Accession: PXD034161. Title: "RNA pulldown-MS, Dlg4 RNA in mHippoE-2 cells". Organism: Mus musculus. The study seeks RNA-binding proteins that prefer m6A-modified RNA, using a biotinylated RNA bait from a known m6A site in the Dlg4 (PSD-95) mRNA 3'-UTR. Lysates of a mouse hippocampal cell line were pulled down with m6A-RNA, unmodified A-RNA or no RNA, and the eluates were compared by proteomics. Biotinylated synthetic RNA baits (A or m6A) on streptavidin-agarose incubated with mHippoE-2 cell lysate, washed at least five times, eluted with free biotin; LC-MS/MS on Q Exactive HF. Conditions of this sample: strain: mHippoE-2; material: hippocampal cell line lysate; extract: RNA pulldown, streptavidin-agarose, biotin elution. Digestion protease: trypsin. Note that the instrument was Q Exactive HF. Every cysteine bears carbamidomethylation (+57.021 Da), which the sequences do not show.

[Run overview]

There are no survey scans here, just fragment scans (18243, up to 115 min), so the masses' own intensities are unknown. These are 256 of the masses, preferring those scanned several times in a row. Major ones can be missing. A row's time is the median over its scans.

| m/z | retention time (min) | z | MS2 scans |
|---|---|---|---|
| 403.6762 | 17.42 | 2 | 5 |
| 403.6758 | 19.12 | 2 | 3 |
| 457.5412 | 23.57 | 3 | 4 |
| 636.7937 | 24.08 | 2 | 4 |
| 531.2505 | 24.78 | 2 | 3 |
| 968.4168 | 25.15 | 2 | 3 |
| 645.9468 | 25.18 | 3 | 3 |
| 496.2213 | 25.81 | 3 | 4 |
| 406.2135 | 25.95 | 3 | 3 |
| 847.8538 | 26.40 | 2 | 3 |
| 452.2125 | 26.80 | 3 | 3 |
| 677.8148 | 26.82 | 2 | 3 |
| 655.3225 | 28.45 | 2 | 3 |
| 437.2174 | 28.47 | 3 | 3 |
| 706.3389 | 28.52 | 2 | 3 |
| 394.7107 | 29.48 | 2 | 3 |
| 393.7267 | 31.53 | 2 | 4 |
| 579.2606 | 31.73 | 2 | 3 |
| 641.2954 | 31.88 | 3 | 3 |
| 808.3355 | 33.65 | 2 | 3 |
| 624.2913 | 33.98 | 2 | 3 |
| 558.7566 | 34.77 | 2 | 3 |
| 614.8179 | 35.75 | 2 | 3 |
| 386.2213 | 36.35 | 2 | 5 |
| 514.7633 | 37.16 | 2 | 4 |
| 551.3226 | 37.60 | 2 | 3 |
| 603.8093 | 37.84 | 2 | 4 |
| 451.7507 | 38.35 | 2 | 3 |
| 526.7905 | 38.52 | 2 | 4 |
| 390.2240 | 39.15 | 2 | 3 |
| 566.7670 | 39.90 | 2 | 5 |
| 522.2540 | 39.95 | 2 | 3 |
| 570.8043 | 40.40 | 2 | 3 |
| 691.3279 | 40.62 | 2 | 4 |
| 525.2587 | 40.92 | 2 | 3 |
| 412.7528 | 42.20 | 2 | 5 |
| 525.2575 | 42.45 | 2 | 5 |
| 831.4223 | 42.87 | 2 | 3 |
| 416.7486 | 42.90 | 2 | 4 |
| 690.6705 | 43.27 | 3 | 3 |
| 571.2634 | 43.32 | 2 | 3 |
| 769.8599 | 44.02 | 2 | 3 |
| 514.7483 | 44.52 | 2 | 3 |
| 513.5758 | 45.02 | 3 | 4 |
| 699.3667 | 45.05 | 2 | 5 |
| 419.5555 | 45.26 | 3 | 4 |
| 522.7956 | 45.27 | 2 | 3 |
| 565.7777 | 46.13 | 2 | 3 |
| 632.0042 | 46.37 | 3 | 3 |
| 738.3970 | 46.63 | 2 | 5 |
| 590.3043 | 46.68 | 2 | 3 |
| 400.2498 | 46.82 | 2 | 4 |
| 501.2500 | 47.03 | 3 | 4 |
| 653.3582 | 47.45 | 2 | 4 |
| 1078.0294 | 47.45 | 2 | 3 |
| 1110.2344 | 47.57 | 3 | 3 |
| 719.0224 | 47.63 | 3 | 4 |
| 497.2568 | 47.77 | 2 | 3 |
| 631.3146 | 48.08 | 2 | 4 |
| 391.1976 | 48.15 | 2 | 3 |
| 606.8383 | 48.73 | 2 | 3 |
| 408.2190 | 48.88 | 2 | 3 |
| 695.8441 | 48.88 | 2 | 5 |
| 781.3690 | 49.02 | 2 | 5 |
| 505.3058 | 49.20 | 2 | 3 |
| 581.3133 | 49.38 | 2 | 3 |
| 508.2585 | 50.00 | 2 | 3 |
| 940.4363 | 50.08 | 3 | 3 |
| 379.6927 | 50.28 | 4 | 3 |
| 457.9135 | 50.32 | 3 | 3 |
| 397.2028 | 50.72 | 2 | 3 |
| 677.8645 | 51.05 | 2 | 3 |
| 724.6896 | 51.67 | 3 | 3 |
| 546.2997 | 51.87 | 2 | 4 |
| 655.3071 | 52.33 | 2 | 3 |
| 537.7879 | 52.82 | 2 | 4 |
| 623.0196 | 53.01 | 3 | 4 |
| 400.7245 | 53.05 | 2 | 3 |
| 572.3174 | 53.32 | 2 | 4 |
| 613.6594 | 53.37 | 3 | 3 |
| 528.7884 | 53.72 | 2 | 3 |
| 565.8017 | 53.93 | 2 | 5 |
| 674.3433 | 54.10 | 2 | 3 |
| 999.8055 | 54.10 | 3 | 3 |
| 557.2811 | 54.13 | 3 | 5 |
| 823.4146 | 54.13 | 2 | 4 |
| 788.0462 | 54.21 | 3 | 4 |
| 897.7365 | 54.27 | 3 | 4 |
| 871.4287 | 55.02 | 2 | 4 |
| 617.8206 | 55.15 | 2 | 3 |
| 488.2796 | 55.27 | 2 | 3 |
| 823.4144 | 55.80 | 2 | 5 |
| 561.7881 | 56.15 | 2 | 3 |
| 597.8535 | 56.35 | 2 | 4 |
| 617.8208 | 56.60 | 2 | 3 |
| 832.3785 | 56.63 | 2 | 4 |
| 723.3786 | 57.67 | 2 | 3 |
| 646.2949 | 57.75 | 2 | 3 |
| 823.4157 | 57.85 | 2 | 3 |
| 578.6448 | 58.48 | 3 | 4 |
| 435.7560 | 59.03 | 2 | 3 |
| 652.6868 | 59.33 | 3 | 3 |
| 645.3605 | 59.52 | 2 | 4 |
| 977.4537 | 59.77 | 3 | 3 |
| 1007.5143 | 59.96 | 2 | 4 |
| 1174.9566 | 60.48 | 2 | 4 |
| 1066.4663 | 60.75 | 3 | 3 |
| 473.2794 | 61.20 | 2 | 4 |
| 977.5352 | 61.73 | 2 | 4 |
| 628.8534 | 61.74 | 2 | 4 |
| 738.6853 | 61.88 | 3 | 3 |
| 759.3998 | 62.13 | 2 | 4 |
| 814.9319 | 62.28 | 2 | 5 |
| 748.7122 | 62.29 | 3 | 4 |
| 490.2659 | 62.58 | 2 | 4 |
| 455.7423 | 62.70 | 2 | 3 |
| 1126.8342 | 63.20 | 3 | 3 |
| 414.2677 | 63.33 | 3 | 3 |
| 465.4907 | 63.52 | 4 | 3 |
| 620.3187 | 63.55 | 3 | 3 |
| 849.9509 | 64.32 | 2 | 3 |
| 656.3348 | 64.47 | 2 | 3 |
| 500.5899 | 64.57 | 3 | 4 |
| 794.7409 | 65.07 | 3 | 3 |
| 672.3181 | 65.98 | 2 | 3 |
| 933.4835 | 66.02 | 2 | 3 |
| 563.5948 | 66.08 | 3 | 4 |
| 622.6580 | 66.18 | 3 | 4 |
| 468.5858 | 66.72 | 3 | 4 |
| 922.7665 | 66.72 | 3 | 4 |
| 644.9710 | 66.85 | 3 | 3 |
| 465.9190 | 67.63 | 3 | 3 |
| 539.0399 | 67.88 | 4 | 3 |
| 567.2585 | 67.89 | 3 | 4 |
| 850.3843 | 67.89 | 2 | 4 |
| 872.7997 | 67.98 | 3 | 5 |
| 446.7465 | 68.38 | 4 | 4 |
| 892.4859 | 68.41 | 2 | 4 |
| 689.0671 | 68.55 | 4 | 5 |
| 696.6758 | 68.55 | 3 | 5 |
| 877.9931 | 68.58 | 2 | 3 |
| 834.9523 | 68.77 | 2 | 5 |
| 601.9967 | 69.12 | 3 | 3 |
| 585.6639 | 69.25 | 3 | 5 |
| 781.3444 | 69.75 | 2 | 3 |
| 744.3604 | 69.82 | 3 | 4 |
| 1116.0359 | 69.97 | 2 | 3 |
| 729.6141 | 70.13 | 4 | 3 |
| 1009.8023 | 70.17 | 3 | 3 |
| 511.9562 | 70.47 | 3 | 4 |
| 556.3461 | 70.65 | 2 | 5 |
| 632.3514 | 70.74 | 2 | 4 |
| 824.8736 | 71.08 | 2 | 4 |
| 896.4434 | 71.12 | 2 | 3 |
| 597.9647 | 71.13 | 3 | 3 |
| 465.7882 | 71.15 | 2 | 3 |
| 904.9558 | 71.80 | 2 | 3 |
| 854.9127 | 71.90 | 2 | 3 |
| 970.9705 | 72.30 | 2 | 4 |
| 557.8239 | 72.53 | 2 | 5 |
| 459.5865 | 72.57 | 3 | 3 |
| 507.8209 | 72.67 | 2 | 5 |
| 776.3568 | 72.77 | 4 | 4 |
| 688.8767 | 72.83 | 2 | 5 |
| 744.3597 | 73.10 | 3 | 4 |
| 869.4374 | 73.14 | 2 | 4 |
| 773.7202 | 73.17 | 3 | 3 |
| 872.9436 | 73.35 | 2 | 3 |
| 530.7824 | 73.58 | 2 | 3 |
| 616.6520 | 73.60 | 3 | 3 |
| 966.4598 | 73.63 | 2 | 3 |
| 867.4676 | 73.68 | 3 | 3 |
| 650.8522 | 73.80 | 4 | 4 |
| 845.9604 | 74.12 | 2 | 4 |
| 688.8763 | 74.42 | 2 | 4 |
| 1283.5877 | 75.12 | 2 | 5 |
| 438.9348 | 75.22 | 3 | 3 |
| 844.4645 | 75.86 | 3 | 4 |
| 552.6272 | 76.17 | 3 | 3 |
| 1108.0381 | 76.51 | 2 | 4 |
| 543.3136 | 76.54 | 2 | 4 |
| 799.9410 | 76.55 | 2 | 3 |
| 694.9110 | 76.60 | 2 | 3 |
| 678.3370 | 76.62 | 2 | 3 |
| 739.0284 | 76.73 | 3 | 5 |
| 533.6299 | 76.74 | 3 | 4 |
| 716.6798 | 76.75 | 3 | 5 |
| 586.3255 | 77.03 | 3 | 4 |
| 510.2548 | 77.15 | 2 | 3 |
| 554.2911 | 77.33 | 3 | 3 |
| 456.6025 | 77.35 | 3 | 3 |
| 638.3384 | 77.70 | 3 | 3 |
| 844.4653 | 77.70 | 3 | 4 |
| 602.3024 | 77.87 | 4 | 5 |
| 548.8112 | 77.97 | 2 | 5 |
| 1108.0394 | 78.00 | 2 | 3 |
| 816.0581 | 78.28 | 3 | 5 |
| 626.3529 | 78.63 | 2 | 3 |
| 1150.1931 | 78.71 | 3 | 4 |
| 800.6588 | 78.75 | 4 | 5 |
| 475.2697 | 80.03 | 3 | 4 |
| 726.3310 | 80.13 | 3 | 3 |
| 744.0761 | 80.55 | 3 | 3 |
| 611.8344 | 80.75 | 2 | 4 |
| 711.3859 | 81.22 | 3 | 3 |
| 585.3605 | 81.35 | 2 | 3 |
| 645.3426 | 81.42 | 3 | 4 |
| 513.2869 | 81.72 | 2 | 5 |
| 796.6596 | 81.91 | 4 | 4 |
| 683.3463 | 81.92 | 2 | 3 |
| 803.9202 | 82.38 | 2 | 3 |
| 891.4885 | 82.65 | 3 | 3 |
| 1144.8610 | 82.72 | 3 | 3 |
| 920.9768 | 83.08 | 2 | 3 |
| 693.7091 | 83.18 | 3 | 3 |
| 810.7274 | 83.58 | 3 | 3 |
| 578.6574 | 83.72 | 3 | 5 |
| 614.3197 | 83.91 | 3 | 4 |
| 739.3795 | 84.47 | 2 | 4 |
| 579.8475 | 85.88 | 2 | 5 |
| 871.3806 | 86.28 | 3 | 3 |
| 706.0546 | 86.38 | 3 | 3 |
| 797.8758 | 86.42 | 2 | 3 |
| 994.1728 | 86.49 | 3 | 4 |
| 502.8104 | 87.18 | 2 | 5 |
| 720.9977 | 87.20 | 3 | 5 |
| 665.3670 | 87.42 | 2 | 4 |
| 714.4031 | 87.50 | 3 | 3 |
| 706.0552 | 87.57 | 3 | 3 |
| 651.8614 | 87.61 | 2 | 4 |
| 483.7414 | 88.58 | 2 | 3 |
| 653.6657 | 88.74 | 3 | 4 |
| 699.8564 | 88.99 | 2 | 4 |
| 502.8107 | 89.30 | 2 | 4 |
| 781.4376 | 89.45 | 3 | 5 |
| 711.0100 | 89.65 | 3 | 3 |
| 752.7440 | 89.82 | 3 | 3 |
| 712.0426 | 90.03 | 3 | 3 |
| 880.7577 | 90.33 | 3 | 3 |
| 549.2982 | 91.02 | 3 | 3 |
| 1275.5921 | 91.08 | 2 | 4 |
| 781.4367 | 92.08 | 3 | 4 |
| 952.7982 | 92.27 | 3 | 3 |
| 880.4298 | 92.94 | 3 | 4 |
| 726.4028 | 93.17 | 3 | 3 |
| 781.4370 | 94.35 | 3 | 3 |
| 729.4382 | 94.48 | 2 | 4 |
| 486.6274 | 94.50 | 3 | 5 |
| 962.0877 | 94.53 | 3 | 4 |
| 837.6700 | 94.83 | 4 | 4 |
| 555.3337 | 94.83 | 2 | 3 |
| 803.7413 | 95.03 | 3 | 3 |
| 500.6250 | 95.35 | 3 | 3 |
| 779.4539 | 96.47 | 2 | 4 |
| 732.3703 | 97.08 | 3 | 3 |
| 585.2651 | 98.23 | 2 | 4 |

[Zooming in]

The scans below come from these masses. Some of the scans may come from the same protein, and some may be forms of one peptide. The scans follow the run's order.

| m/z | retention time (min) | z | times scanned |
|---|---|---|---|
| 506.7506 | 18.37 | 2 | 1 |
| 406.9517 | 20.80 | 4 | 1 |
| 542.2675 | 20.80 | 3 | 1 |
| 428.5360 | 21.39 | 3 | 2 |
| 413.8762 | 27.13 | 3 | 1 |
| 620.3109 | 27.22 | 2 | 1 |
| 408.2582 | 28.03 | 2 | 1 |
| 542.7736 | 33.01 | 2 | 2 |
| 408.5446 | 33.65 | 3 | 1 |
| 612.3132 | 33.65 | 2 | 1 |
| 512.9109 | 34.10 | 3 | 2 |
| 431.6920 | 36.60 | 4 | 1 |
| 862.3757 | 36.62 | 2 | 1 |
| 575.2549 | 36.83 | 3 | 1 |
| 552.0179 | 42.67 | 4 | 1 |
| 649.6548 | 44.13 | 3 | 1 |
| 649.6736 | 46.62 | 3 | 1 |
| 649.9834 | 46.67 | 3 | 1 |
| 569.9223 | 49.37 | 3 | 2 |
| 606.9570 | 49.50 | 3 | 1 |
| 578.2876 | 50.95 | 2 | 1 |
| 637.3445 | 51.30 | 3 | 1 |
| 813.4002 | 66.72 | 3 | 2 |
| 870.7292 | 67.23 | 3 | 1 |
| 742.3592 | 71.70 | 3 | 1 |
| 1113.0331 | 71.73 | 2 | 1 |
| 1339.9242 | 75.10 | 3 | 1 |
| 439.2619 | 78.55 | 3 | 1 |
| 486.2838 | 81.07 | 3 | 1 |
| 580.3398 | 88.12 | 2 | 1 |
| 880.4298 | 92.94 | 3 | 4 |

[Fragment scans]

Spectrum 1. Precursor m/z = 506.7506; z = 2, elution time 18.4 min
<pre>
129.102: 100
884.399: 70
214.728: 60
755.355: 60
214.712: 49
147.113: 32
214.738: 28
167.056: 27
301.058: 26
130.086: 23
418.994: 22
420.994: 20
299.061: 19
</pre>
Assignments:
147.113  y1 +K
755.355  y6
884.399  y7 +E
129.102  y1-H2O
130.086  y1-NH3
Best hit: KESQEYTK - high
From: Phosphorylated adapter RNA export protein (Phax, Q9JJT9)

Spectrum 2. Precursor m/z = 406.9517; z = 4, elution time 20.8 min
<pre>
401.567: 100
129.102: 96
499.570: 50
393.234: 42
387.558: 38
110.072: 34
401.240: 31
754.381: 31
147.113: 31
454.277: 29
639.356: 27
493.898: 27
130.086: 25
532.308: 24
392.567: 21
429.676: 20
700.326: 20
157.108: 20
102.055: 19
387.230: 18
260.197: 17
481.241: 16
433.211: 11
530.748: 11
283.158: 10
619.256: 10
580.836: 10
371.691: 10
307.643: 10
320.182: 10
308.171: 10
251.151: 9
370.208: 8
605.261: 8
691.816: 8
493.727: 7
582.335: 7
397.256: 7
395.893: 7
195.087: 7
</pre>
Assignments:
147.113  y1 +K
260.197  y2 +L
397.256  y3 +H
454.277  y4 +G
582.335  y5 +Q
639.356  y6 +G
320.182  y6(2+)
754.381  y7 +N[+0.9840]
700.326  y13(2+)
499.570  y14(3+) +P
370.208  b4
371.691  b7(2+) +KED
493.727  b9(2+) +EN[+0.9840]
129.102  y1-H2O
130.086  y1-NH3
283.158  y5-NH3(2+)
433.211  y8-H2O(2+)
691.816  y13-NH3(2+)
308.171  internal GHL
102.055  imm. E
110.072  imm. H
Best hit: KPGSKEDEN[+0.9840]GQGHLK - very high
From: Phosphorylated adapter RNA export protein (Phax, Q9JJT9)

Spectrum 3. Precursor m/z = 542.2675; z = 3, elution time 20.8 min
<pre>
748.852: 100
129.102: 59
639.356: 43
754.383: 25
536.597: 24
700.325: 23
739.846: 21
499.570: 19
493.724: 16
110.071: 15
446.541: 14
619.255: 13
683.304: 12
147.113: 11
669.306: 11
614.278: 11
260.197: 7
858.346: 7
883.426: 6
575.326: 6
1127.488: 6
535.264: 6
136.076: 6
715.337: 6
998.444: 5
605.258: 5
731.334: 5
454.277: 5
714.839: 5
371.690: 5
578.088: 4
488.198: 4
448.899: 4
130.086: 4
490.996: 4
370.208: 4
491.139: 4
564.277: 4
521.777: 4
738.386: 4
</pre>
The same neutral mass as scan 2, at another charge and at about the same time. The peaks in common include that scan's b9(2+), y1, y2, y4, y6, y7, y13(2+) and y14(3+).
Assignments:
147.113  y1 +K
260.197  y2 +L
454.277  y4 +GH
639.356  y6 +GQ
754.383  y7 +N[+0.9840]
883.426  y8 +E
998.444  y9 +D
1127.488  y10 +E
700.325  y13(2+) +GSK
748.852  y14(2+) +P
499.570  y14(3+)
370.208  b4
371.690  b7(2+) +KED
493.724  b9(2+) +EN[+0.9840]
683.304  b13(2+)
739.846  b14(2+) +L
129.102  y1-H2O
130.086  y1-NH3
731.334  b14-NH3(2+)
536.597  precursor-NH3(3+)
614.278  internal PGSKED
110.071  imm. H
Best hit: KPGSKEDEN[+0.9840]GQGHLK - very high
From: Phosphorylated adapter RNA export protein (Phax, Q9JJT9)

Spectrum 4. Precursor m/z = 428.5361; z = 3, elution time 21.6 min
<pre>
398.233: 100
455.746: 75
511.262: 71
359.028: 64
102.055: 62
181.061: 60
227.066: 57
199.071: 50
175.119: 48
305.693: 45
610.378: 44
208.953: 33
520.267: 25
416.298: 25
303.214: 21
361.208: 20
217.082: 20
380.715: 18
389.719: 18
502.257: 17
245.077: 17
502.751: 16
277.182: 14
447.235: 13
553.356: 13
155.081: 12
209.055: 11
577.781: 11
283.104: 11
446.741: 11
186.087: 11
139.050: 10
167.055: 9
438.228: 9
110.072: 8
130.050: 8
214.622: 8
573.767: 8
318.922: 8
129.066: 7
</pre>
Assignments:
175.119  y1 +R
303.214  y2 +K
416.298  y3 +L
553.356  y4 +H
277.182  y4(2+)
610.378  y5 +G
305.693  y5(2+)
398.233  y7(2+) +GQ
455.746  y8(2+) +N[+0.9840]
520.267  y9(2+) +E
577.781  y10(2+) +D
245.077  b2 +ED
361.208  y6-NH3(2+)
389.719  y7-NH3(2+)
447.235  y8-NH3(2+)
511.262  y9-H2O(2+)
227.066  b2-H2O
102.055  a1
217.082  a2
186.087  internal GQ
110.072  imm. H
Best hit: EDEN[+0.9840]GQGHLKR - very high
From: Phosphorylated adapter RNA export protein (Phax, Q9JJT9)

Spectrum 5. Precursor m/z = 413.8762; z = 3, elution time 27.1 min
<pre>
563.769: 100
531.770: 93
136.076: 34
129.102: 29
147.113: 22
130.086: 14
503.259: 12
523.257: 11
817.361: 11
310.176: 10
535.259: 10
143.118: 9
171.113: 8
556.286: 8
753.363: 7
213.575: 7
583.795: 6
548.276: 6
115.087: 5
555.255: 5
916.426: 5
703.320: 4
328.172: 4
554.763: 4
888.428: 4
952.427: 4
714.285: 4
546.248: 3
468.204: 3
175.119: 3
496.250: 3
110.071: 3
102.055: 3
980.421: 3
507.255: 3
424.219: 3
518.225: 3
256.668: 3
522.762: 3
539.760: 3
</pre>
Assignments:
147.113  y1 +K
310.176  y2 +Y
424.219  y3 +N
535.259  y8(2+)
563.769  y9(2+) +G
171.113  b2 +LG
129.102  y1-H2O
130.086  y1-NH3
507.255  y4-CH4SO
503.259  y8-CH4SO(2+)
531.770  y9-CH4SO(2+)
554.763  y9-H2O(2+)
555.255  y9-NH3(2+)
143.118  a2
328.172  internal GNR
102.055  imm. E
136.076  imm. Y
Best hit: LGNRVEM[+15.9949]NYK - very high
From: Phosphorylated adapter RNA export protein (Phax, Q9JJT9)

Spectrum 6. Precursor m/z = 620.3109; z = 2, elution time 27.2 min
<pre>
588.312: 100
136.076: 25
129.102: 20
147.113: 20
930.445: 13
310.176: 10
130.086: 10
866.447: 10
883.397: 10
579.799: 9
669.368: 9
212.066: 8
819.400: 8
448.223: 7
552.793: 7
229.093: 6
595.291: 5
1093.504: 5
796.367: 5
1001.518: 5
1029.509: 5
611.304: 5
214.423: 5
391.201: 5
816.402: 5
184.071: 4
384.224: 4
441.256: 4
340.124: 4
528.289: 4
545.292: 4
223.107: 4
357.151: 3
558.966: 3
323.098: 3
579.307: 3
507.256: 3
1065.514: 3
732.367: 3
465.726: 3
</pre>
Assignments:
147.113  y1 +K
310.176  y2 +Y
441.256  b4
669.368  b6 +VE
816.402  b7 +M[+15.9949]
930.445  b8 +N
465.726  b8(2+)
1093.504  b9 +Y
129.102  y1-H2O
130.086  y1-NH3
507.256  y4-CH4SO
866.447  b8-CH4SO
1029.509  b9-CH4SO
1065.514  a9
588.312  precursor-CH4SO(2+)
611.304  precursor-H2O(2+)
136.076  imm. Y
Best hit: LGNRVEM[+15.9949]NYK - very high
From: Phosphorylated adapter RNA export protein (Phax, Q9JJT9)

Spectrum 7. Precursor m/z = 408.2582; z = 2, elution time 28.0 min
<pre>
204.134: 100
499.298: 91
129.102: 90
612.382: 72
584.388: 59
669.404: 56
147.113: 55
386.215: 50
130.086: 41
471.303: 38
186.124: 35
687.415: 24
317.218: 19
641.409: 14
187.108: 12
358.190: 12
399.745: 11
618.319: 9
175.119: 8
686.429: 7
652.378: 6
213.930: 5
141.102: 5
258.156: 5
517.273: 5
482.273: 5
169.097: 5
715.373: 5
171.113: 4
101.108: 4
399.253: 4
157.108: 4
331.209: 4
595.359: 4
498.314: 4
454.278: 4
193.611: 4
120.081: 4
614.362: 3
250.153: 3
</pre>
Assignments:
147.113  y1 +K
204.134  y2 +G
317.218  y3 +L
258.156  b2 +RT
386.215  b3 +Q
499.298  b4 +L
250.153  b4(2+)
612.382  b5 +L
669.404  b6 +G
129.102  y1-H2O
130.086  y1-NH3
186.124  y2-H2O
187.108  y2-NH3
482.273  b4-NH3
595.359  b5-NH3
652.378  b6-NH3
471.303  a4
584.388  a5
641.409  a6
399.253  precursor-H2O(2+)
399.745  precursor-NH3(2+)
171.113  internal LG
101.108  imm. K
Best hit: RTQLLGK - very high
From: Phosphorylated adapter RNA export protein (Phax, Q9JJT9)

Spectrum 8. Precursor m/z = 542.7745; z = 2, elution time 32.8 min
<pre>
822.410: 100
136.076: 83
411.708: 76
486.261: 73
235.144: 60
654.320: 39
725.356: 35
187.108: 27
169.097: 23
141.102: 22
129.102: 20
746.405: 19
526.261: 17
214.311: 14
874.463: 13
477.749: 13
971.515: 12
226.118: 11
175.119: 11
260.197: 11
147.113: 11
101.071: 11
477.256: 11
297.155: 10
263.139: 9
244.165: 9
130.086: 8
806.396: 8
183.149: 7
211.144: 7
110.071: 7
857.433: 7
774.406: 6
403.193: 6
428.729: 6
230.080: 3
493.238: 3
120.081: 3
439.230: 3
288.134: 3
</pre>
Assignments:
175.119  y1 +R
439.230  y3 +YT
526.261  y4 +S
654.320  y5 +Q
725.356  y6 +A
822.410  y7 +P
411.708  y7(2+)
493.238  y8(2+) +Y
263.139  b2 +VY
403.193  y7-NH3(2+)
235.144  a2
141.102  internal PA-CO
169.097  internal PA
297.155  internal PAQ
101.071  imm. Q
136.076  imm. Y
Best hit: VYPAQSYTR - very high
From: Roquin-1 (Rc3h1, Q4VGL6)

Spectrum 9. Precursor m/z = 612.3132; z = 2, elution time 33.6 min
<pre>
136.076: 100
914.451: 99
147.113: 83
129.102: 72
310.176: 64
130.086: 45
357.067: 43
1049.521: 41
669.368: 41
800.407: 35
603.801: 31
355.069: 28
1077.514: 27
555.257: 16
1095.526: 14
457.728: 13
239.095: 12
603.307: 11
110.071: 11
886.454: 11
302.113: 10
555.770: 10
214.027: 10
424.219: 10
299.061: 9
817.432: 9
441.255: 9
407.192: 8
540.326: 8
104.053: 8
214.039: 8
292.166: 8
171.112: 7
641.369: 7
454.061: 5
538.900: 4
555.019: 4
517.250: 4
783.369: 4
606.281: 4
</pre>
Compared with scan 5, this peptide measures about 15.99 Da lighter. The peaks in common include scan 5's b2, y1, y2 and y3. Moved by the same mass, divided by the ion's charge: scan 5's y9(2+) to 555.770.
Assignments:
147.113  y1 +K
310.176  y2 +Y
424.219  y3 +N
555.257  y4 +M
783.369  y6 +VE
555.770  y9(2+) +GNR
171.112  b2 +LG
441.255  b4 +NR
540.326  b5 +V
669.368  b6 +E
800.407  b7 +M
914.451  b8 +N
457.728  b8(2+)
1077.514  b9 +Y
129.102  y1-H2O
130.086  y1-NH3
292.166  y2-H2O
407.192  y3-NH3
641.369  a6
886.454  a8
1049.521  a9
603.307  precursor-H2O(2+)
603.801  precursor-NH3(2+)
104.053  imm. M
136.076  imm. Y
Best hit: LGNRVEMNYK - very high
From: Phosphorylated adapter RNA export protein (Phax, Q9JJT9)

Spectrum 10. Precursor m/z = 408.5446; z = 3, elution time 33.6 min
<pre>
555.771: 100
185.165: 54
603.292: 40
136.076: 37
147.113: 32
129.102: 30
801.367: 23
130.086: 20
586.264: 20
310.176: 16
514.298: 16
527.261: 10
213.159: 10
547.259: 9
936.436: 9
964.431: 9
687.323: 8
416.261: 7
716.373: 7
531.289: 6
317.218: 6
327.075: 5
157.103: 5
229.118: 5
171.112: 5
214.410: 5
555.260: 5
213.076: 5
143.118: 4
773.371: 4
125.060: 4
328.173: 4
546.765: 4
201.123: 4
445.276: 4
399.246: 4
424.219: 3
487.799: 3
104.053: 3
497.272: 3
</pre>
The same neutral mass as scan 9, in a different charge state and at about the same time. Recurring here: scan 9's b2, y1, y2, y3, y4 and y9(2+).
Assignments:
147.113  y1 +K
310.176  y2 +Y
424.219  y3 +N
555.260  y4 +M
527.261  y8(2+)
555.771  y9(2+) +G
171.112  b2 +LG
129.102  y1-H2O
130.086  y1-NH3
546.765  y9-H2O(2+)
547.259  y9-NH3(2+)
143.118  a2
201.123  internal VE-CO
229.118  internal VE
328.173  internal GNR
104.053  imm. M
136.076  imm. Y
Best hit: LGNRVEMNYK - very high
From: Phosphorylated adapter RNA export protein (Phax, Q9JJT9)

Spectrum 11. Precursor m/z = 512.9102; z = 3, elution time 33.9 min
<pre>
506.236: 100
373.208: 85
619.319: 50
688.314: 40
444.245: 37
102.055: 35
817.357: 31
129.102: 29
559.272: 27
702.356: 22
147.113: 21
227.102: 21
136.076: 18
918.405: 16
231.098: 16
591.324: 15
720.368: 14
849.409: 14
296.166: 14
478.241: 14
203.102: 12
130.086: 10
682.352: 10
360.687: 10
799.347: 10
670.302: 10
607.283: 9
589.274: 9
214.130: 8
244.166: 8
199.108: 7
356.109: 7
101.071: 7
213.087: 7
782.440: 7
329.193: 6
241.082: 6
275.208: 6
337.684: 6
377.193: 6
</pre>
Assignments:
147.113  y1 +K
373.208  y3 +PE
444.245  y4 +A
559.272  y5 +D
688.314  y6 +E
817.357  y7 +E
918.405  y8 +T
214.130  b2 +GR
377.193  b3 +Y
506.236  b4 +E
619.319  b5 +I
720.368  b6 +T
360.687  b6(2+)
849.409  b7 +E
129.102  y1-H2O
130.086  y1-NH3
670.302  y6-H2O
799.347  y7-H2O
702.356  b6-H2O
478.241  a4
591.324  a5
199.108  internal PE-CO
203.102  internal TE-CO
213.087  internal TE-H2O
227.102  internal PE
231.098  internal TE
102.055  imm. E
136.076  imm. Y
Best hit: GRYEITEEDAPEK - very high
From: Phosphorylated adapter RNA export protein (Phax, Q9JJT9)

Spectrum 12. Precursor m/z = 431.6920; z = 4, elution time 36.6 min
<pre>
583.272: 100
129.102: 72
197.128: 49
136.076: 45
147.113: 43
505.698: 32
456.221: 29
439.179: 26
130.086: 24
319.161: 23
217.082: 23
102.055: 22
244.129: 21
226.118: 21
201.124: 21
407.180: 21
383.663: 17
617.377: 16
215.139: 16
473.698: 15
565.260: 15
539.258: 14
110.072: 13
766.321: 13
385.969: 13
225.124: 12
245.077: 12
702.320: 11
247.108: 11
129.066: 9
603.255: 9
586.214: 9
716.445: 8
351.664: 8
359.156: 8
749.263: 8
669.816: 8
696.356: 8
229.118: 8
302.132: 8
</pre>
Assignments:
147.113  y1 +K
319.161  y3 +GD
456.221  y4 +H
603.255  y5 +M[+15.9949]
302.132  y5(2+)
766.321  y6 +Y
383.663  y6(2+)
505.698  y8(2+) +DE
129.102  y1-H2O
130.086  y1-NH3
244.129  y2-H2O
539.258  y5-CH4SO
702.320  y6-CH4SO
351.664  y6-CH4SO(2+)
439.179  y7-H2O(2+)
473.698  y8-CH4SO(2+)
225.124  b2-H2O
583.272  b5-H2O
696.356  b6-H2O
102.055  a1
215.139  a2
201.124  internal LD-CO
217.082  internal DE-CO
229.118  internal LD
245.077  internal DE
359.156  internal DKD
110.072  imm. H
136.076  imm. Y
Best hit: ELDKDLDEYM[+15.9949]HGDK - high
From: Phosphorylated adapter RNA export protein (Phax, Q9JJT9)

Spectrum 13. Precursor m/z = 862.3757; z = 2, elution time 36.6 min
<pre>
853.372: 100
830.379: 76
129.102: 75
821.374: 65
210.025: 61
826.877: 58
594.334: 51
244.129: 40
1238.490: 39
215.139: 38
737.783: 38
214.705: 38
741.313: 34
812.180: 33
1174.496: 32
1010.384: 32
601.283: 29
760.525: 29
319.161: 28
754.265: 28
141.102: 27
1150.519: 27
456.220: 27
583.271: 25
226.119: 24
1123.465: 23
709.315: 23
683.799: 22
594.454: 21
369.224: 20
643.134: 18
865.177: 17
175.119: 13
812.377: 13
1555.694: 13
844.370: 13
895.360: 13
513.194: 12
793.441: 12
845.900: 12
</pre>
Assignments:
319.161  y3 +GDK
456.220  y4 +H
895.360  y7 +EYM[+15.9949]
1010.384  y8 +D
1123.465  y9 +L
1238.490  y10 +D
683.799  y11(2+) +K
741.313  y12(2+) +D
601.283  b5
129.102  y1-H2O
244.129  y2-H2O
1174.496  y10-CH4SO
709.315  y12-CH4SO(2+)
583.271  b5-H2O
215.139  a2
830.379  precursor-CH4SO(2+)
853.372  precursor-H2O(2+)
Best hit: ELDKDLDEYM[+15.9949]HGDK - very high
From: Phosphorylated adapter RNA export protein (Phax, Q9JJT9)

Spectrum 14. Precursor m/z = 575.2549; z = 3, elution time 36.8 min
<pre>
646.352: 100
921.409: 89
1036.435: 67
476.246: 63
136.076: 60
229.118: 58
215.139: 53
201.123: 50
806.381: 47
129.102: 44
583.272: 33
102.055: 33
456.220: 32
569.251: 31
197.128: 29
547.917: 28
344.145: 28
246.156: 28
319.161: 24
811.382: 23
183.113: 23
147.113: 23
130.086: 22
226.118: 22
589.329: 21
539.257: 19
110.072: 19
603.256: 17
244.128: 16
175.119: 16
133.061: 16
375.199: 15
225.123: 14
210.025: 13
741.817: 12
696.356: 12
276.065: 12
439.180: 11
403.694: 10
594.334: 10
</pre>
Same neutral mass as scan 12, at another charge and at about the same time. The peaks in common include scan 12's y1, y3, y4 and y5.
Assignments:
147.113  y1 +K
319.161  y3 +GD
456.220  y4 +H
603.256  y5 +M[+15.9949]
129.102  y1-H2O
130.086  y1-NH3
244.128  y2-H2O
539.257  y5-CH4SO
439.180  y7-H2O(2+)
225.123  b2-H2O
583.272  b5-H2O
696.356  b6-H2O
811.382  b7-H2O
102.055  a1
215.139  a2
569.251  precursor-H2O(3+)
344.145  internal DLD
110.072  imm. H
136.076  imm. Y
Best hit: ELDKDLDEYM[+15.9949]HGDK - high
From: Phosphorylated adapter RNA export protein (Phax, Q9JJT9)

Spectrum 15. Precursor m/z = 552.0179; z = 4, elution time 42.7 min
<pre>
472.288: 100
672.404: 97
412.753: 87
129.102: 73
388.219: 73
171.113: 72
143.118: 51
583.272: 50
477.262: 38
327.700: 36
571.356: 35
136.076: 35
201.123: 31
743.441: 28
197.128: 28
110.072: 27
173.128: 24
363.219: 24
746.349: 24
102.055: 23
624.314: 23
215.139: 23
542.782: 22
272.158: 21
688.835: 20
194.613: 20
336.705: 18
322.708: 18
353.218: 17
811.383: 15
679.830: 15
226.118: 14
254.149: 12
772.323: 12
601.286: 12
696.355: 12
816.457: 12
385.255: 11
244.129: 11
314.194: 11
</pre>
Against scan 12, the neutral mass is about 481.30 Da heavier. Shifted by that mass, divided by the ion's charge: scan 12's y5(2+) to 542.782 (y10(2+) here), y6(2+) to 624.314 (y11(2+) here), y8(2+) to 746.349 (y13(2+) here).
Assignments:
388.219  y4
194.613  y4(2+)
322.708  y6(2+) +KK
816.457  y8 +GD
477.262  y9(2+) +H
542.782  y10(2+) +M
624.314  y11(2+) +Y
688.835  y12(2+) +E
746.349  y13(2+) +D
601.286  b5
129.102  y1-H2O
314.194  y6-NH3(2+)
679.830  y12-H2O(2+)
583.272  b5-H2O
696.355  b6-H2O
811.383  b7-H2O
772.323  b13-H2O(2+)
102.055  a1
215.139  a2
110.072  imm. H
136.076  imm. Y
Best hit: ELDKDLDEYMHGDKKPGSK - very high
From: Phosphorylated adapter RNA export protein (Phax, Q9JJT9)

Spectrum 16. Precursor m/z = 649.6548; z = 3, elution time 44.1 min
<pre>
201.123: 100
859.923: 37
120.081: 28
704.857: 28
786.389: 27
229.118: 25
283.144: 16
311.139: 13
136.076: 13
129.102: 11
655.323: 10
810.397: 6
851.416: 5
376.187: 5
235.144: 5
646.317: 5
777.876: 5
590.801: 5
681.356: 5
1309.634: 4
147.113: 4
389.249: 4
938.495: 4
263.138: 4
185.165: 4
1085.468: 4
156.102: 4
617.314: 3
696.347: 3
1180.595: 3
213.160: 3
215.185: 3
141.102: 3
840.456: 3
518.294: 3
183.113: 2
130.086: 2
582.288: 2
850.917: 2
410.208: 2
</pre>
Assignments:
147.113  y1 +K
389.249  y3 +NK
518.294  y4 +E
681.356  y5 +Y
810.397  y6 +E
938.495  y7 +K
1180.595  y9 +NQ
590.801  y9(2+)
1309.634  y10 +E
655.323  y10(2+)
704.857  y11(2+) +V
786.389  y12(2+) +Y
859.923  y13(2+) +F
229.118  b2 +DI
376.187  b3 +F
129.102  y1-H2O
130.086  y1-NH3
582.288  y9-NH3(2+)
646.317  y10-H2O(2+)
696.347  y11-NH3(2+)
777.876  y12-NH3(2+)
850.917  y13-H2O(2+)
851.416  y13-NH3(2+)
201.123  a2
235.144  internal YV-CO
263.138  internal YV
283.144  internal FY-CO
311.139  internal FY
410.208  internal FYV
120.081  imm. F
136.076  imm. Y
Best hit: DIFYVENQKEYENKK - very high
From: Phosphorylated adapter RNA export protein (Phax, Q9JJT9)

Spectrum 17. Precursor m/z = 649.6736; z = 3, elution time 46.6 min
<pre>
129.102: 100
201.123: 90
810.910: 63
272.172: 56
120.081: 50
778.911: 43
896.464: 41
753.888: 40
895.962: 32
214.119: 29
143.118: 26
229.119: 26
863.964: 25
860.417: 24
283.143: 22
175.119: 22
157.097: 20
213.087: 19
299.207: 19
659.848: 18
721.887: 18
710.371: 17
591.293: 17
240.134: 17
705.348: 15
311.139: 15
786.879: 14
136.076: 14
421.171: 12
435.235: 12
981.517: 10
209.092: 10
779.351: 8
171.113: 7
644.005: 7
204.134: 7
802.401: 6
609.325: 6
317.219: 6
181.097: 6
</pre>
Assignments:
175.119  y1 +R
609.325  y10(2+)
659.848  y11(2+) +T
710.371  y12(2+) +T
753.888  y13(2+) +S
810.910  y14(2+) +N
895.962  y16(2+) +GL
157.097  b2 +GV
214.119  b3 +G
721.887  y13-CH4SO(2+)
778.911  y14-CH4SO(2+)
802.401  y14-NH3(2+)
863.964  y16-CH4SO(2+)
129.102  a2
644.005  precursor-NH3(3+)
896.464  y16(2+) iso1
Best hit: GVGLNSTTQSVLSRPM[+15.9949]QR - high
From: Roquin-1 (Rc3h1, Q4VGL6)

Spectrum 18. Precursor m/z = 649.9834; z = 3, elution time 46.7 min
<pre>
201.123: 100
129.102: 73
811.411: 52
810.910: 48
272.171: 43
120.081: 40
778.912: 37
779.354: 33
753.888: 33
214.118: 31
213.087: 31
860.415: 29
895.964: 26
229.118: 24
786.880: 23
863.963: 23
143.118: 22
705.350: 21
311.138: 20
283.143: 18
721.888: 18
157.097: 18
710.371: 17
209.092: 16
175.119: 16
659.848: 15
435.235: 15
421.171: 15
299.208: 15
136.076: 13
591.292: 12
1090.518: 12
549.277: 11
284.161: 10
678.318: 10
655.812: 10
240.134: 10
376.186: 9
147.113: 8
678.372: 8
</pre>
Against scan 16, the neutral mass is about 0.99 Da heavier. Recurring here: that scan's b2, b3 and y1. Moved by the same mass, divided by the ion's charge: scan 16's y9(2+) to 591.292, y10(2+) to 655.812, y11(2+) to 705.350, y12(2+) to 786.880, y13(2+) to 860.415.
Assignments:
147.113  y1 +K
591.292  y9(2+)
655.812  y10(2+) +E
705.350  y11(2+) +V
786.880  y12(2+) +Y
860.415  y13(2+) +F
229.118  b2 +DI
376.186  b3 +F
129.102  y1-H2O
201.123  a2
120.081  imm. F
136.076  imm. Y
Best hit: DIFYVEN[+0.9840]QKEYENKK - low; DIFYVENQKEYEN[+0.9840]KK - very low; DIFYVENQ[+0.9840]KEYENKK - very low
From: Phosphorylated adapter RNA export protein (Phax, Q9JJT9)

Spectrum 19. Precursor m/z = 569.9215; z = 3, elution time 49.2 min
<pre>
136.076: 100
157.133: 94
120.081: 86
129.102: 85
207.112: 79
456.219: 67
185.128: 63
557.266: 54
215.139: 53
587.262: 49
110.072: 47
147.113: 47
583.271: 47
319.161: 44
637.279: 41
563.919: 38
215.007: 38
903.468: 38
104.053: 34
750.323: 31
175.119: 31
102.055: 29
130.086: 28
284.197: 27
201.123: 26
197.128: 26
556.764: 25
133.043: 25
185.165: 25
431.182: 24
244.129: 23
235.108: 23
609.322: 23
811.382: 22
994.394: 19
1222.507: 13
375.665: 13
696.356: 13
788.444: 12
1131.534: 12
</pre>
Compared with scan 13, the neutral mass is about 15.99 Da lighter. Shared peaks include scan 13's y3 and y4. Shifted by that mass: that scan's y8 to 994.394, y10 to 1222.507.
Assignments:
147.113  y1 +K
319.161  y3 +GD
456.219  y4 +H
587.262  y5 +M
750.323  y6 +Y
375.665  y6(2+)
994.394  y8 +DE
1222.507  y10 +DL
129.102  y1-H2O
130.086  y1-NH3
244.129  y2-H2O
431.182  y7-H2O(2+)
583.271  b5-H2O
696.356  b6-H2O
811.382  b7-H2O
102.055  a1
215.139  a2
563.919  precursor-H2O(3+)
104.053  imm. M
110.072  imm. H
136.076  imm. Y
Best hit: ELDKDLDEYMHGDK - very high
From: Phosphorylated adapter RNA export protein (Phax, Q9JJT9)

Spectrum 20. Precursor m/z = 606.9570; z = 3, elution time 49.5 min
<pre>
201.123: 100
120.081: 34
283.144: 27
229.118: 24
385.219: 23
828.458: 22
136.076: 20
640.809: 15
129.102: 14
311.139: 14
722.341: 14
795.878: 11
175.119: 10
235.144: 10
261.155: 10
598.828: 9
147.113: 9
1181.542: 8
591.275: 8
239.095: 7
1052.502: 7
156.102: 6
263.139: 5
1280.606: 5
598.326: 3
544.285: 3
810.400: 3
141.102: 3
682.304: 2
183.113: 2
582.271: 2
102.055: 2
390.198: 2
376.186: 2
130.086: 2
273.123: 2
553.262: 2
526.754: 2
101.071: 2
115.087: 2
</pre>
Against scan 16, the neutral mass is about 128.09 Da lighter. Shared peaks include that scan's b2, b3 and y1. Moved by the same mass: scan 16's y3 to 261.155 (y2 here), y4 to 390.198 (y3 here), y5 to 553.262 (y4 here), y6 to 682.304 (y5 here), y7 to 810.400 (y6 here).
Assignments:
147.113  y1 +K
261.155  y2 +N
390.198  y3 +E
553.262  y4 +Y
682.304  y5 +E
810.400  y6 +K
1052.502  y8 +NQ
526.754  y8(2+)
1181.542  y9 +E
591.275  y9(2+)
1280.606  y10 +V
640.809  y10(2+)
722.341  y11(2+) +Y
795.878  y12(2+) +F
229.118  b2 +DI
376.186  b3 +F
129.102  y1-H2O
130.086  y1-NH3
582.271  y9-H2O(2+)
201.123  a2
235.144  internal YV-CO
263.139  internal YV
283.144  internal FY-CO
311.139  internal FY
101.071  imm. Q
102.055  imm. E
120.081  imm. F
136.076  imm. Y
Best hit: DIFYVENQKEYENK - very high
From: Phosphorylated adapter RNA export protein (Phax, Q9JJT9)

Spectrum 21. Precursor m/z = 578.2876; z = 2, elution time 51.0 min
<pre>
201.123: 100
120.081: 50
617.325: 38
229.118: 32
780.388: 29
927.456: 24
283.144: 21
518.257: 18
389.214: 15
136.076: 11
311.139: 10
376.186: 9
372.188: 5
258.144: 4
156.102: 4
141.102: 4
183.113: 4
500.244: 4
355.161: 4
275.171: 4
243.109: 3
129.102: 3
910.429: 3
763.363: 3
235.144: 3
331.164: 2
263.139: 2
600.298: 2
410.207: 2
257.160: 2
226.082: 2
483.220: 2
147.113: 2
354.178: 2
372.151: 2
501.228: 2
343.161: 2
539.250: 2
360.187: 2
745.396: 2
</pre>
Against scan 20, this peptide measures about 663.29 Da lighter. Shared peaks include that scan's b2, b3 and y1. Shifted by that mass: that scan's y8 to 389.214 (y3 here), y9 to 518.257 (y4 here), y10 to 617.325 (y5 here).
Assignments:
147.113  y1 +K
275.171  y2 +Q
389.214  y3 +N
518.257  y4 +E
617.325  y5 +V
780.388  y6 +Y
927.456  y7 +F
229.118  b2 +DI
376.186  b3 +F
539.250  b4 +Y
129.102  y1-H2O
257.160  y2-H2O
258.144  y2-NH3
372.188  y3-NH3
500.244  y4-H2O
501.228  y4-NH3
600.298  y5-NH3
763.363  y6-NH3
910.429  y7-NH3
201.123  a2
235.144  internal YV-CO
243.109  internal NQ
263.139  internal YV
283.144  internal FY-CO
311.139  internal FY
343.161  internal VEN
372.151  internal ENQ
410.207  internal FYV
120.081  imm. F
136.076  imm. Y
Best hit: DIFYVENQK - very high
From: Phosphorylated adapter RNA export protein (Phax, Q9JJT9)

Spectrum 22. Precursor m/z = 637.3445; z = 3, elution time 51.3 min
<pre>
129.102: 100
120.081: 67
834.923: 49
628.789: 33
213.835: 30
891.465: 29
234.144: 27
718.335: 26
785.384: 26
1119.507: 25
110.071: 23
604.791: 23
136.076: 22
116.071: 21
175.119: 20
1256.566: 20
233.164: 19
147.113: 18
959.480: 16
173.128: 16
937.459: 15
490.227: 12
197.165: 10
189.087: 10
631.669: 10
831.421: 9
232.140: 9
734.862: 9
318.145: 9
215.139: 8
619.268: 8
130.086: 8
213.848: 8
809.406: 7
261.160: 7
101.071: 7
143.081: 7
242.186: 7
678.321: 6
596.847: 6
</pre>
Assignments:
175.119  y1 +R
232.140  y2 +G
490.227  y4 +EE
619.268  y5 +E
718.335  y6 +V
831.421  y7 +L
959.480  y8 +Q
1119.507  y9 +C
1256.566  y10 +H
628.789  y10(2+)
678.321  y11(2+) +V
734.862  y12(2+) +L
785.384  y13(2+) +T
834.923  y14(2+) +V
891.465  y15(2+) +L
242.186  b2 +KL
596.847  b10(2+)
631.669  precursor-NH3(3+)
215.139  internal TL
101.071  imm. Q
110.071  imm. H
Best hit: KLVTLVHCQLVEEEGR - very high
From: Roquin-1 (Rc3h1, Q4VGL6)

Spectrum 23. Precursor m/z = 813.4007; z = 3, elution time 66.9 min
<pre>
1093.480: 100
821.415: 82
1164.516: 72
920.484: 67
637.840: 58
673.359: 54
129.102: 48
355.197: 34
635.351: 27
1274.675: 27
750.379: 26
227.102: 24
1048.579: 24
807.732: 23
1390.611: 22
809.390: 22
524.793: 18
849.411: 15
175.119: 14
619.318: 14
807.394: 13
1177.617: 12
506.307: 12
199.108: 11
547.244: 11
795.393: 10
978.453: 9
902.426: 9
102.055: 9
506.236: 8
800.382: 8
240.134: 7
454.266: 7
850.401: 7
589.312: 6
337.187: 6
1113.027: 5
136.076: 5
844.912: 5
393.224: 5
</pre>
Compared with scan 11, the neutral mass is about 901.47 Da heavier. Recurring here: scan 11's b4, b5 and b7. Shifted by that mass: scan 11's y1 to 1048.579 (y9 here), y3 to 1274.675 (y11 here).
Assignments:
175.119  y1 +R
393.224  y3 +AF
506.307  y4 +I
635.351  y5 +E
750.379  y6 +D
821.415  y7 +A
920.484  y8 +V
1048.579  y9 +K
524.793  y9(2+)
1177.617  y10 +E
589.312  y10(2+)
1274.675  y11 +P
637.840  y11(2+)
673.359  y12(2+) +A
795.393  y14(2+) +ED
1113.027  y19(2+)
506.236  b4
619.318  b5 +I
849.411  b7 +TE
978.453  b8 +E
1093.480  b9 +D
547.244  b9(2+)
1164.516  b10 +A
1390.611  b12 +PE
809.390  b14(2+) +KV
844.912  b15(2+) +A
902.426  b16(2+) +D
800.382  b14-H2O(2+)
807.394  precursor-H2O(3+)
199.108  internal PE-CO
227.102  internal PE
337.187  internal PEK-H2O
355.197  internal PEK
454.266  internal PEKV
102.055  imm. E
136.076  imm. Y
807.732  precursor-H2O(3+) iso1
Best hit: GRYEITEEDAPEKVADEIAFR - very high
From: Phosphorylated adapter RNA export protein (Phax, Q9JJT9)

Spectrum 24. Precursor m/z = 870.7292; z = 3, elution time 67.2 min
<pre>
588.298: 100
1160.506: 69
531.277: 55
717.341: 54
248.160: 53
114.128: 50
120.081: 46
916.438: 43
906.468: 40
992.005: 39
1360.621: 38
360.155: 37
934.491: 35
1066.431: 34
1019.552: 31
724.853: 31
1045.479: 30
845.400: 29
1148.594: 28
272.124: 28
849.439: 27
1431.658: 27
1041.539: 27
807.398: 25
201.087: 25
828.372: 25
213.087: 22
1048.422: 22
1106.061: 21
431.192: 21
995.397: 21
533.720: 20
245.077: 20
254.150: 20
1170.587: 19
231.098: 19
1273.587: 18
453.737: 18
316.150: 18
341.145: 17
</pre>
Assignments:
248.160  y2 +TK
531.277  y5 +PGE
588.298  y6 +G
717.341  y7 +E
845.400  y8 +Q
916.438  y9 +A
1045.479  y10 +E
1160.506  y11 +D
1273.587  y12 +L
1360.621  y13 +S
1431.658  y14 +A
231.098  b2 +ET
995.397  b9
1066.431  b10 +A
828.372  y8-NH3
213.087  b2-H2O
360.155  b3-H2O
431.192  b4-H2O
1048.422  b10-H2O
201.087  internal EA
245.077  internal DE
316.150  internal SLD
341.145  internal EGPG
120.081  imm. F
Best hit: ETFASDTNEALASLDEAQEGPGETK - very high
From: Phosphorylated adapter RNA export protein (Phax, Q9JJT9)

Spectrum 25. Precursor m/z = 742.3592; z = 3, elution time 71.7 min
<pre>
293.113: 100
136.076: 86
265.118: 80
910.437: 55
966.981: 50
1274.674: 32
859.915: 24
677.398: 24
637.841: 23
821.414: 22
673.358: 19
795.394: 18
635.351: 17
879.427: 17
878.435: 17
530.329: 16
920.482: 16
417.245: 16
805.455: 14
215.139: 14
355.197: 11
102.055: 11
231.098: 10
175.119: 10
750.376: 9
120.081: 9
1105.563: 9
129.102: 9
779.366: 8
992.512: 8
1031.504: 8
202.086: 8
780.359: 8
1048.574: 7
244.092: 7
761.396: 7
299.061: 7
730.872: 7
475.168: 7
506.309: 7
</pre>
Relative to scan 23, this peptide measures about 213.12 Da lighter. Shared peaks include that scan's y6, y7, y8, y9, y11, y11(2+), y12(2+) and y14(2+). Moved by the same mass: scan 23's b4 to 293.113 (b2 here).
Assignments:
175.119  y1 +R
506.309  y4 +IAF
635.351  y5 +E
750.376  y6 +D
821.414  y7 +A
920.482  y8 +V
1048.574  y9 +K
1274.674  y11 +PE
637.841  y11(2+)
673.358  y12(2+) +A
730.872  y13(2+) +D
795.394  y14(2+) +E
859.915  y15(2+) +E
910.437  y16(2+) +T
966.981  y17(2+) +I
1031.504  y18(2+) +E
293.113  b2 +YE
265.118  a2
215.139  internal IT
231.098  internal TE
355.197  internal PEK
475.168  internal TEED
102.055  imm. E
120.081  imm. F
136.076  imm. Y
Best hit: YEITEEDAPEKVADEIAFR - very high
From: Phosphorylated adapter RNA export protein (Phax, Q9JJT9)

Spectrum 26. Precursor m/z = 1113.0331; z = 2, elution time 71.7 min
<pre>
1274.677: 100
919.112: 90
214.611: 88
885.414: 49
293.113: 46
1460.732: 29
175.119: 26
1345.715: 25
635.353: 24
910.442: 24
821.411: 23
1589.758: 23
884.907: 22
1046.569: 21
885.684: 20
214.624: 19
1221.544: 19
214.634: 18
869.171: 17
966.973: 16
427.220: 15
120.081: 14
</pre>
The same neutral mass as scan 25, at another charge and at about the same time. Shared peaks include scan 25's b2, y1, y5, y7, y11, y16(2+) and y17(2+).
Assignments:
175.119  y1 +R
635.353  y5
821.411  y7 +AD
1274.677  y11
1345.715  y12 +A
1460.732  y13 +D
1589.758  y14 +E
910.442  y16(2+) +TE
966.973  y17(2+) +I
293.113  b2 +YE
120.081  imm. F
Best hit: YEITEEDAPEKVADEIAFR - very high
From: Phosphorylated adapter RNA export protein (Phax, Q9JJT9)

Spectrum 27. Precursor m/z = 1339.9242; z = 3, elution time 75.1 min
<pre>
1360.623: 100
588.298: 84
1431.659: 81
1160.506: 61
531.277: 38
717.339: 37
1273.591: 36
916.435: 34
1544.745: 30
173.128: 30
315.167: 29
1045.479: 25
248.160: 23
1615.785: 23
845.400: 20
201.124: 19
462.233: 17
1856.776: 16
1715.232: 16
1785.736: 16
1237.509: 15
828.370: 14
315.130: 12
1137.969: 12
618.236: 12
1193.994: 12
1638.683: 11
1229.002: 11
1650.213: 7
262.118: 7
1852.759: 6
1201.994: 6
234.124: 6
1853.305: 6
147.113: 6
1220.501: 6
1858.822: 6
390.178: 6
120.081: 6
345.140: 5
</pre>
Relative to scan 24, this peptide measures about 1407.58 Da heavier. The peaks in common include that scan's y7, y8, y9, y10, y11, y12, y13 and y14. Shifted by that mass: that scan's b2 to 1638.683 (b14 here).
Assignments:
147.113  y1 +K
248.160  y2 +T
531.277  y5 +PGE
588.298  y6 +G
717.339  y7 +E
845.400  y8 +Q
916.435  y9 +A
1045.479  y10 +E
1160.506  y11 +D
1273.591  y12 +L
1360.623  y13 +S
1431.659  y14 +A
1544.745  y15 +L
1615.785  y16 +A
1650.213  y31(2+)
201.124  b2 +SL
315.167  b3 +N
462.233  b4 +F
1638.683  b14
1856.776  b16 +FA
1201.994  b21(2+)
1237.509  b22(2+) +A
828.370  y8-NH3
1229.002  b22-NH3(2+)
173.128  a2
234.124  internal NF-CO
262.118  internal NF
315.130  internal NEA
345.140  internal TNE
390.178  internal NFQ
120.081  imm. F
Best hit: SLNFQEDDDTSRETFASDTNEALASLDEAQEGPGETK - very high
From: Phosphorylated adapter RNA export protein (Phax, Q9JJT9)

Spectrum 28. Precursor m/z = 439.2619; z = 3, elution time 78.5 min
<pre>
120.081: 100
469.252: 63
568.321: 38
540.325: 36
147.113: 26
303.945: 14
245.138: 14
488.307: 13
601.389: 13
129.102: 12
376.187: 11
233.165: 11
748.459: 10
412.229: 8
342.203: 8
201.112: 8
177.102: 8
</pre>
Assignments:
147.113  y1 +K
488.307  y4 +N[+0.9840]LL
601.389  y5 +L
748.459  y6 +F
412.229  b4
469.252  b5 +G
568.321  b6 +V
129.102  y1-H2O
540.325  a6
342.203  internal LN[+0.9840]L
376.187  internal FLN[+0.9840]
120.081  imm. F
Best hit: RTPGGVFLN[+0.9840]LLK - high
From: Phosphorylated adapter RNA export protein (Phax, Q9JJT9)

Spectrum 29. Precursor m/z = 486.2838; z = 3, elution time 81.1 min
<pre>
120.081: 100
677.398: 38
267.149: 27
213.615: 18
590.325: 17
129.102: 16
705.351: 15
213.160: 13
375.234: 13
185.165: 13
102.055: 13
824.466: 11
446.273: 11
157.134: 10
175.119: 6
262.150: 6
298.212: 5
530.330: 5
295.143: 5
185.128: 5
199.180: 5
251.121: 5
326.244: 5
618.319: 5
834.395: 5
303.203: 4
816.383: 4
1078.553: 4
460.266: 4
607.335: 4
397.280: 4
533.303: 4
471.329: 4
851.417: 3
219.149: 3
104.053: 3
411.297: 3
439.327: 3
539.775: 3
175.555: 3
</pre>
Assignments:
175.119  y1 +R
262.150  y2 +S
375.234  y3 +L
446.273  y4 +A
533.303  y5 +S
590.325  y6 +G
705.351  y7 +D
834.395  y8 +E
213.160  b2 +LV
326.244  b3 +L
439.327  b4 +L
816.383  y8-H2O
185.165  a2
298.212  internal LLA
397.280  internal VLLA
411.297  internal LLAL
102.055  imm. E
Best hit: LVLLALEDGSALSR - very high
From: Roquin-1 (Rc3h1, Q4VGL6) (or a close relative)
Probably mixed in: FFFNLGVK/2 at m/z 486.27, with b2 295.143, y3 303.203, y5 530.330, y6 677.398, y7 824.466

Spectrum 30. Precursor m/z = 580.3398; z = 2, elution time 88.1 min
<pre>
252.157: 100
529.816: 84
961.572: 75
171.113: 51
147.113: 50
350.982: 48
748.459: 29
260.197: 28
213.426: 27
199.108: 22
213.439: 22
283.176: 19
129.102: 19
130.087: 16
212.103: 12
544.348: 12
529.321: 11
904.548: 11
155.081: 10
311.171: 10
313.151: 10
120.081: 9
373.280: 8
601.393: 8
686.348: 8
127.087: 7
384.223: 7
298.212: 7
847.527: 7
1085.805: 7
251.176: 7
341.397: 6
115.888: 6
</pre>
Against scan 28, this peptide measures about 156.10 Da lighter. Shared peaks include that scan's y1, y5 and y6. Moved by the same mass: scan 28's b5 to 313.151 (b4 here).
Assignments:
147.113  y1 +K
260.197  y2 +L
373.280  y3 +L
601.393  y5 +LN[+0.9840]
748.459  y6 +F
847.527  y7 +V
904.548  y8 +G
961.572  y9 +G
529.816  y10(2+) +P
199.108  b2 +TP
313.151  b4 +GG
129.102  y1-H2O
130.087  y1-NH3
171.113  a2
127.087  internal PG-CO
155.081  internal PG
212.103  internal PGG
311.171  internal PGGV
120.081  imm. F
Best hit: TPGGVFLN[+0.9840]LLK - very high
From: Phosphorylated adapter RNA export protein (Phax, Q9JJT9)

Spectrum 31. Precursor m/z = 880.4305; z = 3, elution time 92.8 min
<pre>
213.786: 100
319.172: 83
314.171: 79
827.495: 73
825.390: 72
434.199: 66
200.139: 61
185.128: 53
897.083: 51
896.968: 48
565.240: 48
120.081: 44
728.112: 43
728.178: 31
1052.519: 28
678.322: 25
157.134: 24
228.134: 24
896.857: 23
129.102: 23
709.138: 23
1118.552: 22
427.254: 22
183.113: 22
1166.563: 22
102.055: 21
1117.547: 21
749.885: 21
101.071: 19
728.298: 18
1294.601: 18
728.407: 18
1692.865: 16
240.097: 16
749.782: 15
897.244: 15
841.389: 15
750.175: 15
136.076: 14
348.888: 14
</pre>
Assignments:
319.172  y3 +GSR
434.199  y4 +N[+0.9840]
565.240  y5 +M
678.322  y6 +I
825.390  y7 +F
1052.519  y10 +GGL
1166.563  y11 +N
185.128  b2 +AI
314.171  b3 +E
427.254  b4 +L
1117.547  b10
157.134  a2
228.134  internal GGL
101.071  imm. Q
102.055  imm. E
120.081  imm. F
1118.552  b10 iso1
Best hit: AIELLM[+15.9949]ETAEVEQNGGLFIMN[+0.9840]GSR - very high
From: Phosphorylated adapter RNA export protein (Phax, Q9JJT9)

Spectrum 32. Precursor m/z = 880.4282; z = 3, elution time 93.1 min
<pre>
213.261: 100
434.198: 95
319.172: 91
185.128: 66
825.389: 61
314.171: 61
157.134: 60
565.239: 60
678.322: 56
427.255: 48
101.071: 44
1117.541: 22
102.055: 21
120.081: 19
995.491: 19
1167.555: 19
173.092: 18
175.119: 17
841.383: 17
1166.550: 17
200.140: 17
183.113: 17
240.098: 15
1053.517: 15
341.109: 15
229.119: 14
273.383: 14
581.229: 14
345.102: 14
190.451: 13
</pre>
The same precursor as scan 31 and at about the same time. The peaks in common include scan 31's b4, b10, y3, y4, y5, y6, y7 and y11.
Assignments:
175.119  y1 +R
319.172  y3 +GS
434.198  y4 +N[+0.9840]
565.239  y5 +M
678.322  y6 +I
825.389  y7 +F
995.491  y9 +GL
1166.550  y11 +NG
185.128  b2 +AI
314.171  b3 +E
427.255  b4 +L
1117.541  b10
157.134  a2
173.092  internal TA
229.119  internal EV
101.071  imm. Q
102.055  imm. E
120.081  imm. F
1167.555  y11 iso1
Best hit: AIELLM[+15.9949]ETAEVEQNGGLFIMN[+0.9840]GSR - very high
From: Phosphorylated adapter RNA export protein (Phax, Q9JJT9)

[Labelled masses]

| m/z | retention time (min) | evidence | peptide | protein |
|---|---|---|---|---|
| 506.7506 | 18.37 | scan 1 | KESQEYTK | Phax |
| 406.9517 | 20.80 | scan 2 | KPGSKEDEN[+0.9840]GQGHLK | Phax |
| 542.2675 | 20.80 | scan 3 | KPGSKEDEN[+0.9840]GQGHLK | Phax |
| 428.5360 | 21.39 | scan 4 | EDEN[+0.9840]GQGHLKR | Phax |
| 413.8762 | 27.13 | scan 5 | LGNRVEM[+15.9949]NYK | Phax |
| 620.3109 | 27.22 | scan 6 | LGNRVEM[+15.9949]NYK | Phax |
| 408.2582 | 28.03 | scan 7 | RTQLLGK | Phax |
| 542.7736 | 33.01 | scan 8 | VYPAQSYTR | Rc3h1 |
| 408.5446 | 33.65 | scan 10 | LGNRVEMNYK | Phax |
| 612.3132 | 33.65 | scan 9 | LGNRVEMNYK | Phax |
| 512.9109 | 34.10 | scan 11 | GRYEITEEDAPEK | Phax |
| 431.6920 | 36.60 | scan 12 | ELDKDLDEYM[+15.9949]HGDK | Phax |
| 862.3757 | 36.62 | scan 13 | ELDKDLDEYM[+15.9949]HGDK | Phax |
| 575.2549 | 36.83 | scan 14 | ELDKDLDEYM[+15.9949]HGDK | Phax |
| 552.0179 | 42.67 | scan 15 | ELDKDLDEYMHGDKKPGSK | Phax |
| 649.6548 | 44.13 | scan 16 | DIFYVENQKEYENKK | Phax |
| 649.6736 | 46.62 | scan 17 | GVGLNSTTQSVLSRPM[+15.9949]QR | Rc3h1 |
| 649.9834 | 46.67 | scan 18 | DIFYVEN[+0.9840]QKEYENKK (site uncertain) | Phax |
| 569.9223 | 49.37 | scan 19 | ELDKDLDEYMHGDK | Phax |
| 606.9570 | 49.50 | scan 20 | DIFYVENQKEYENK | Phax |
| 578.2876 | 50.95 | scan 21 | DIFYVENQK | Phax |
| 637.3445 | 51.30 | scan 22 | KLVTLVHCQLVEEEGR | Rc3h1 |
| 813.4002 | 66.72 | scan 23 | GRYEITEEDAPEKVADEIAFR | Phax |
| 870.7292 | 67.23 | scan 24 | ETFASDTNEALASLDEAQEGPGETK | Phax |
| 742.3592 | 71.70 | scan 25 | YEITEEDAPEKVADEIAFR | Phax |
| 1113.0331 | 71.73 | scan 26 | YEITEEDAPEKVADEIAFR | Phax |
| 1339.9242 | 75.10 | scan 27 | SLNFQEDDDTSRETFASDTNEALASLDEAQEGPGETK | Phax |
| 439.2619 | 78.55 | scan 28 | RTPGGVFLN[+0.9840]LLK | Phax |
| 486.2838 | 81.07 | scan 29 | LVLLALEDGSALSR | Rc3h1 (or a close relative) |
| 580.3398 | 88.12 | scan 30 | TPGGVFLN[+0.9840]LLK | Phax |
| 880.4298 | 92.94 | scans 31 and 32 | AIELLM[+15.9949]ETAEVEQNGGLFIMN[+0.9840]GSR | Phax |

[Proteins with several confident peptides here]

- Scans 1, 2, 3, 4, 5, 6, 7, 9, 10, 11, 12, 13, 14, 15, 16, 18, 19, 20, 21, 23, 24, 25, 26, 27, 28, 30, 31 and 32: 18 peptides of Phosphorylated adapter RNA export protein (Phax, Q9JJT9). These scans cover residues 153-190, 198-228, 249-272, 274-285, 297-311, 317-323 and 331-367 of its 385 residues.
- Scans 8, 17, 22 and 29: 4 peptides of Roquin-1 (Rc3h1, Q4VGL6). These scans cover residues 118-151, 206-219 and 674-682 of its 1130 residues. 1 of the peptides could also come from a close relative.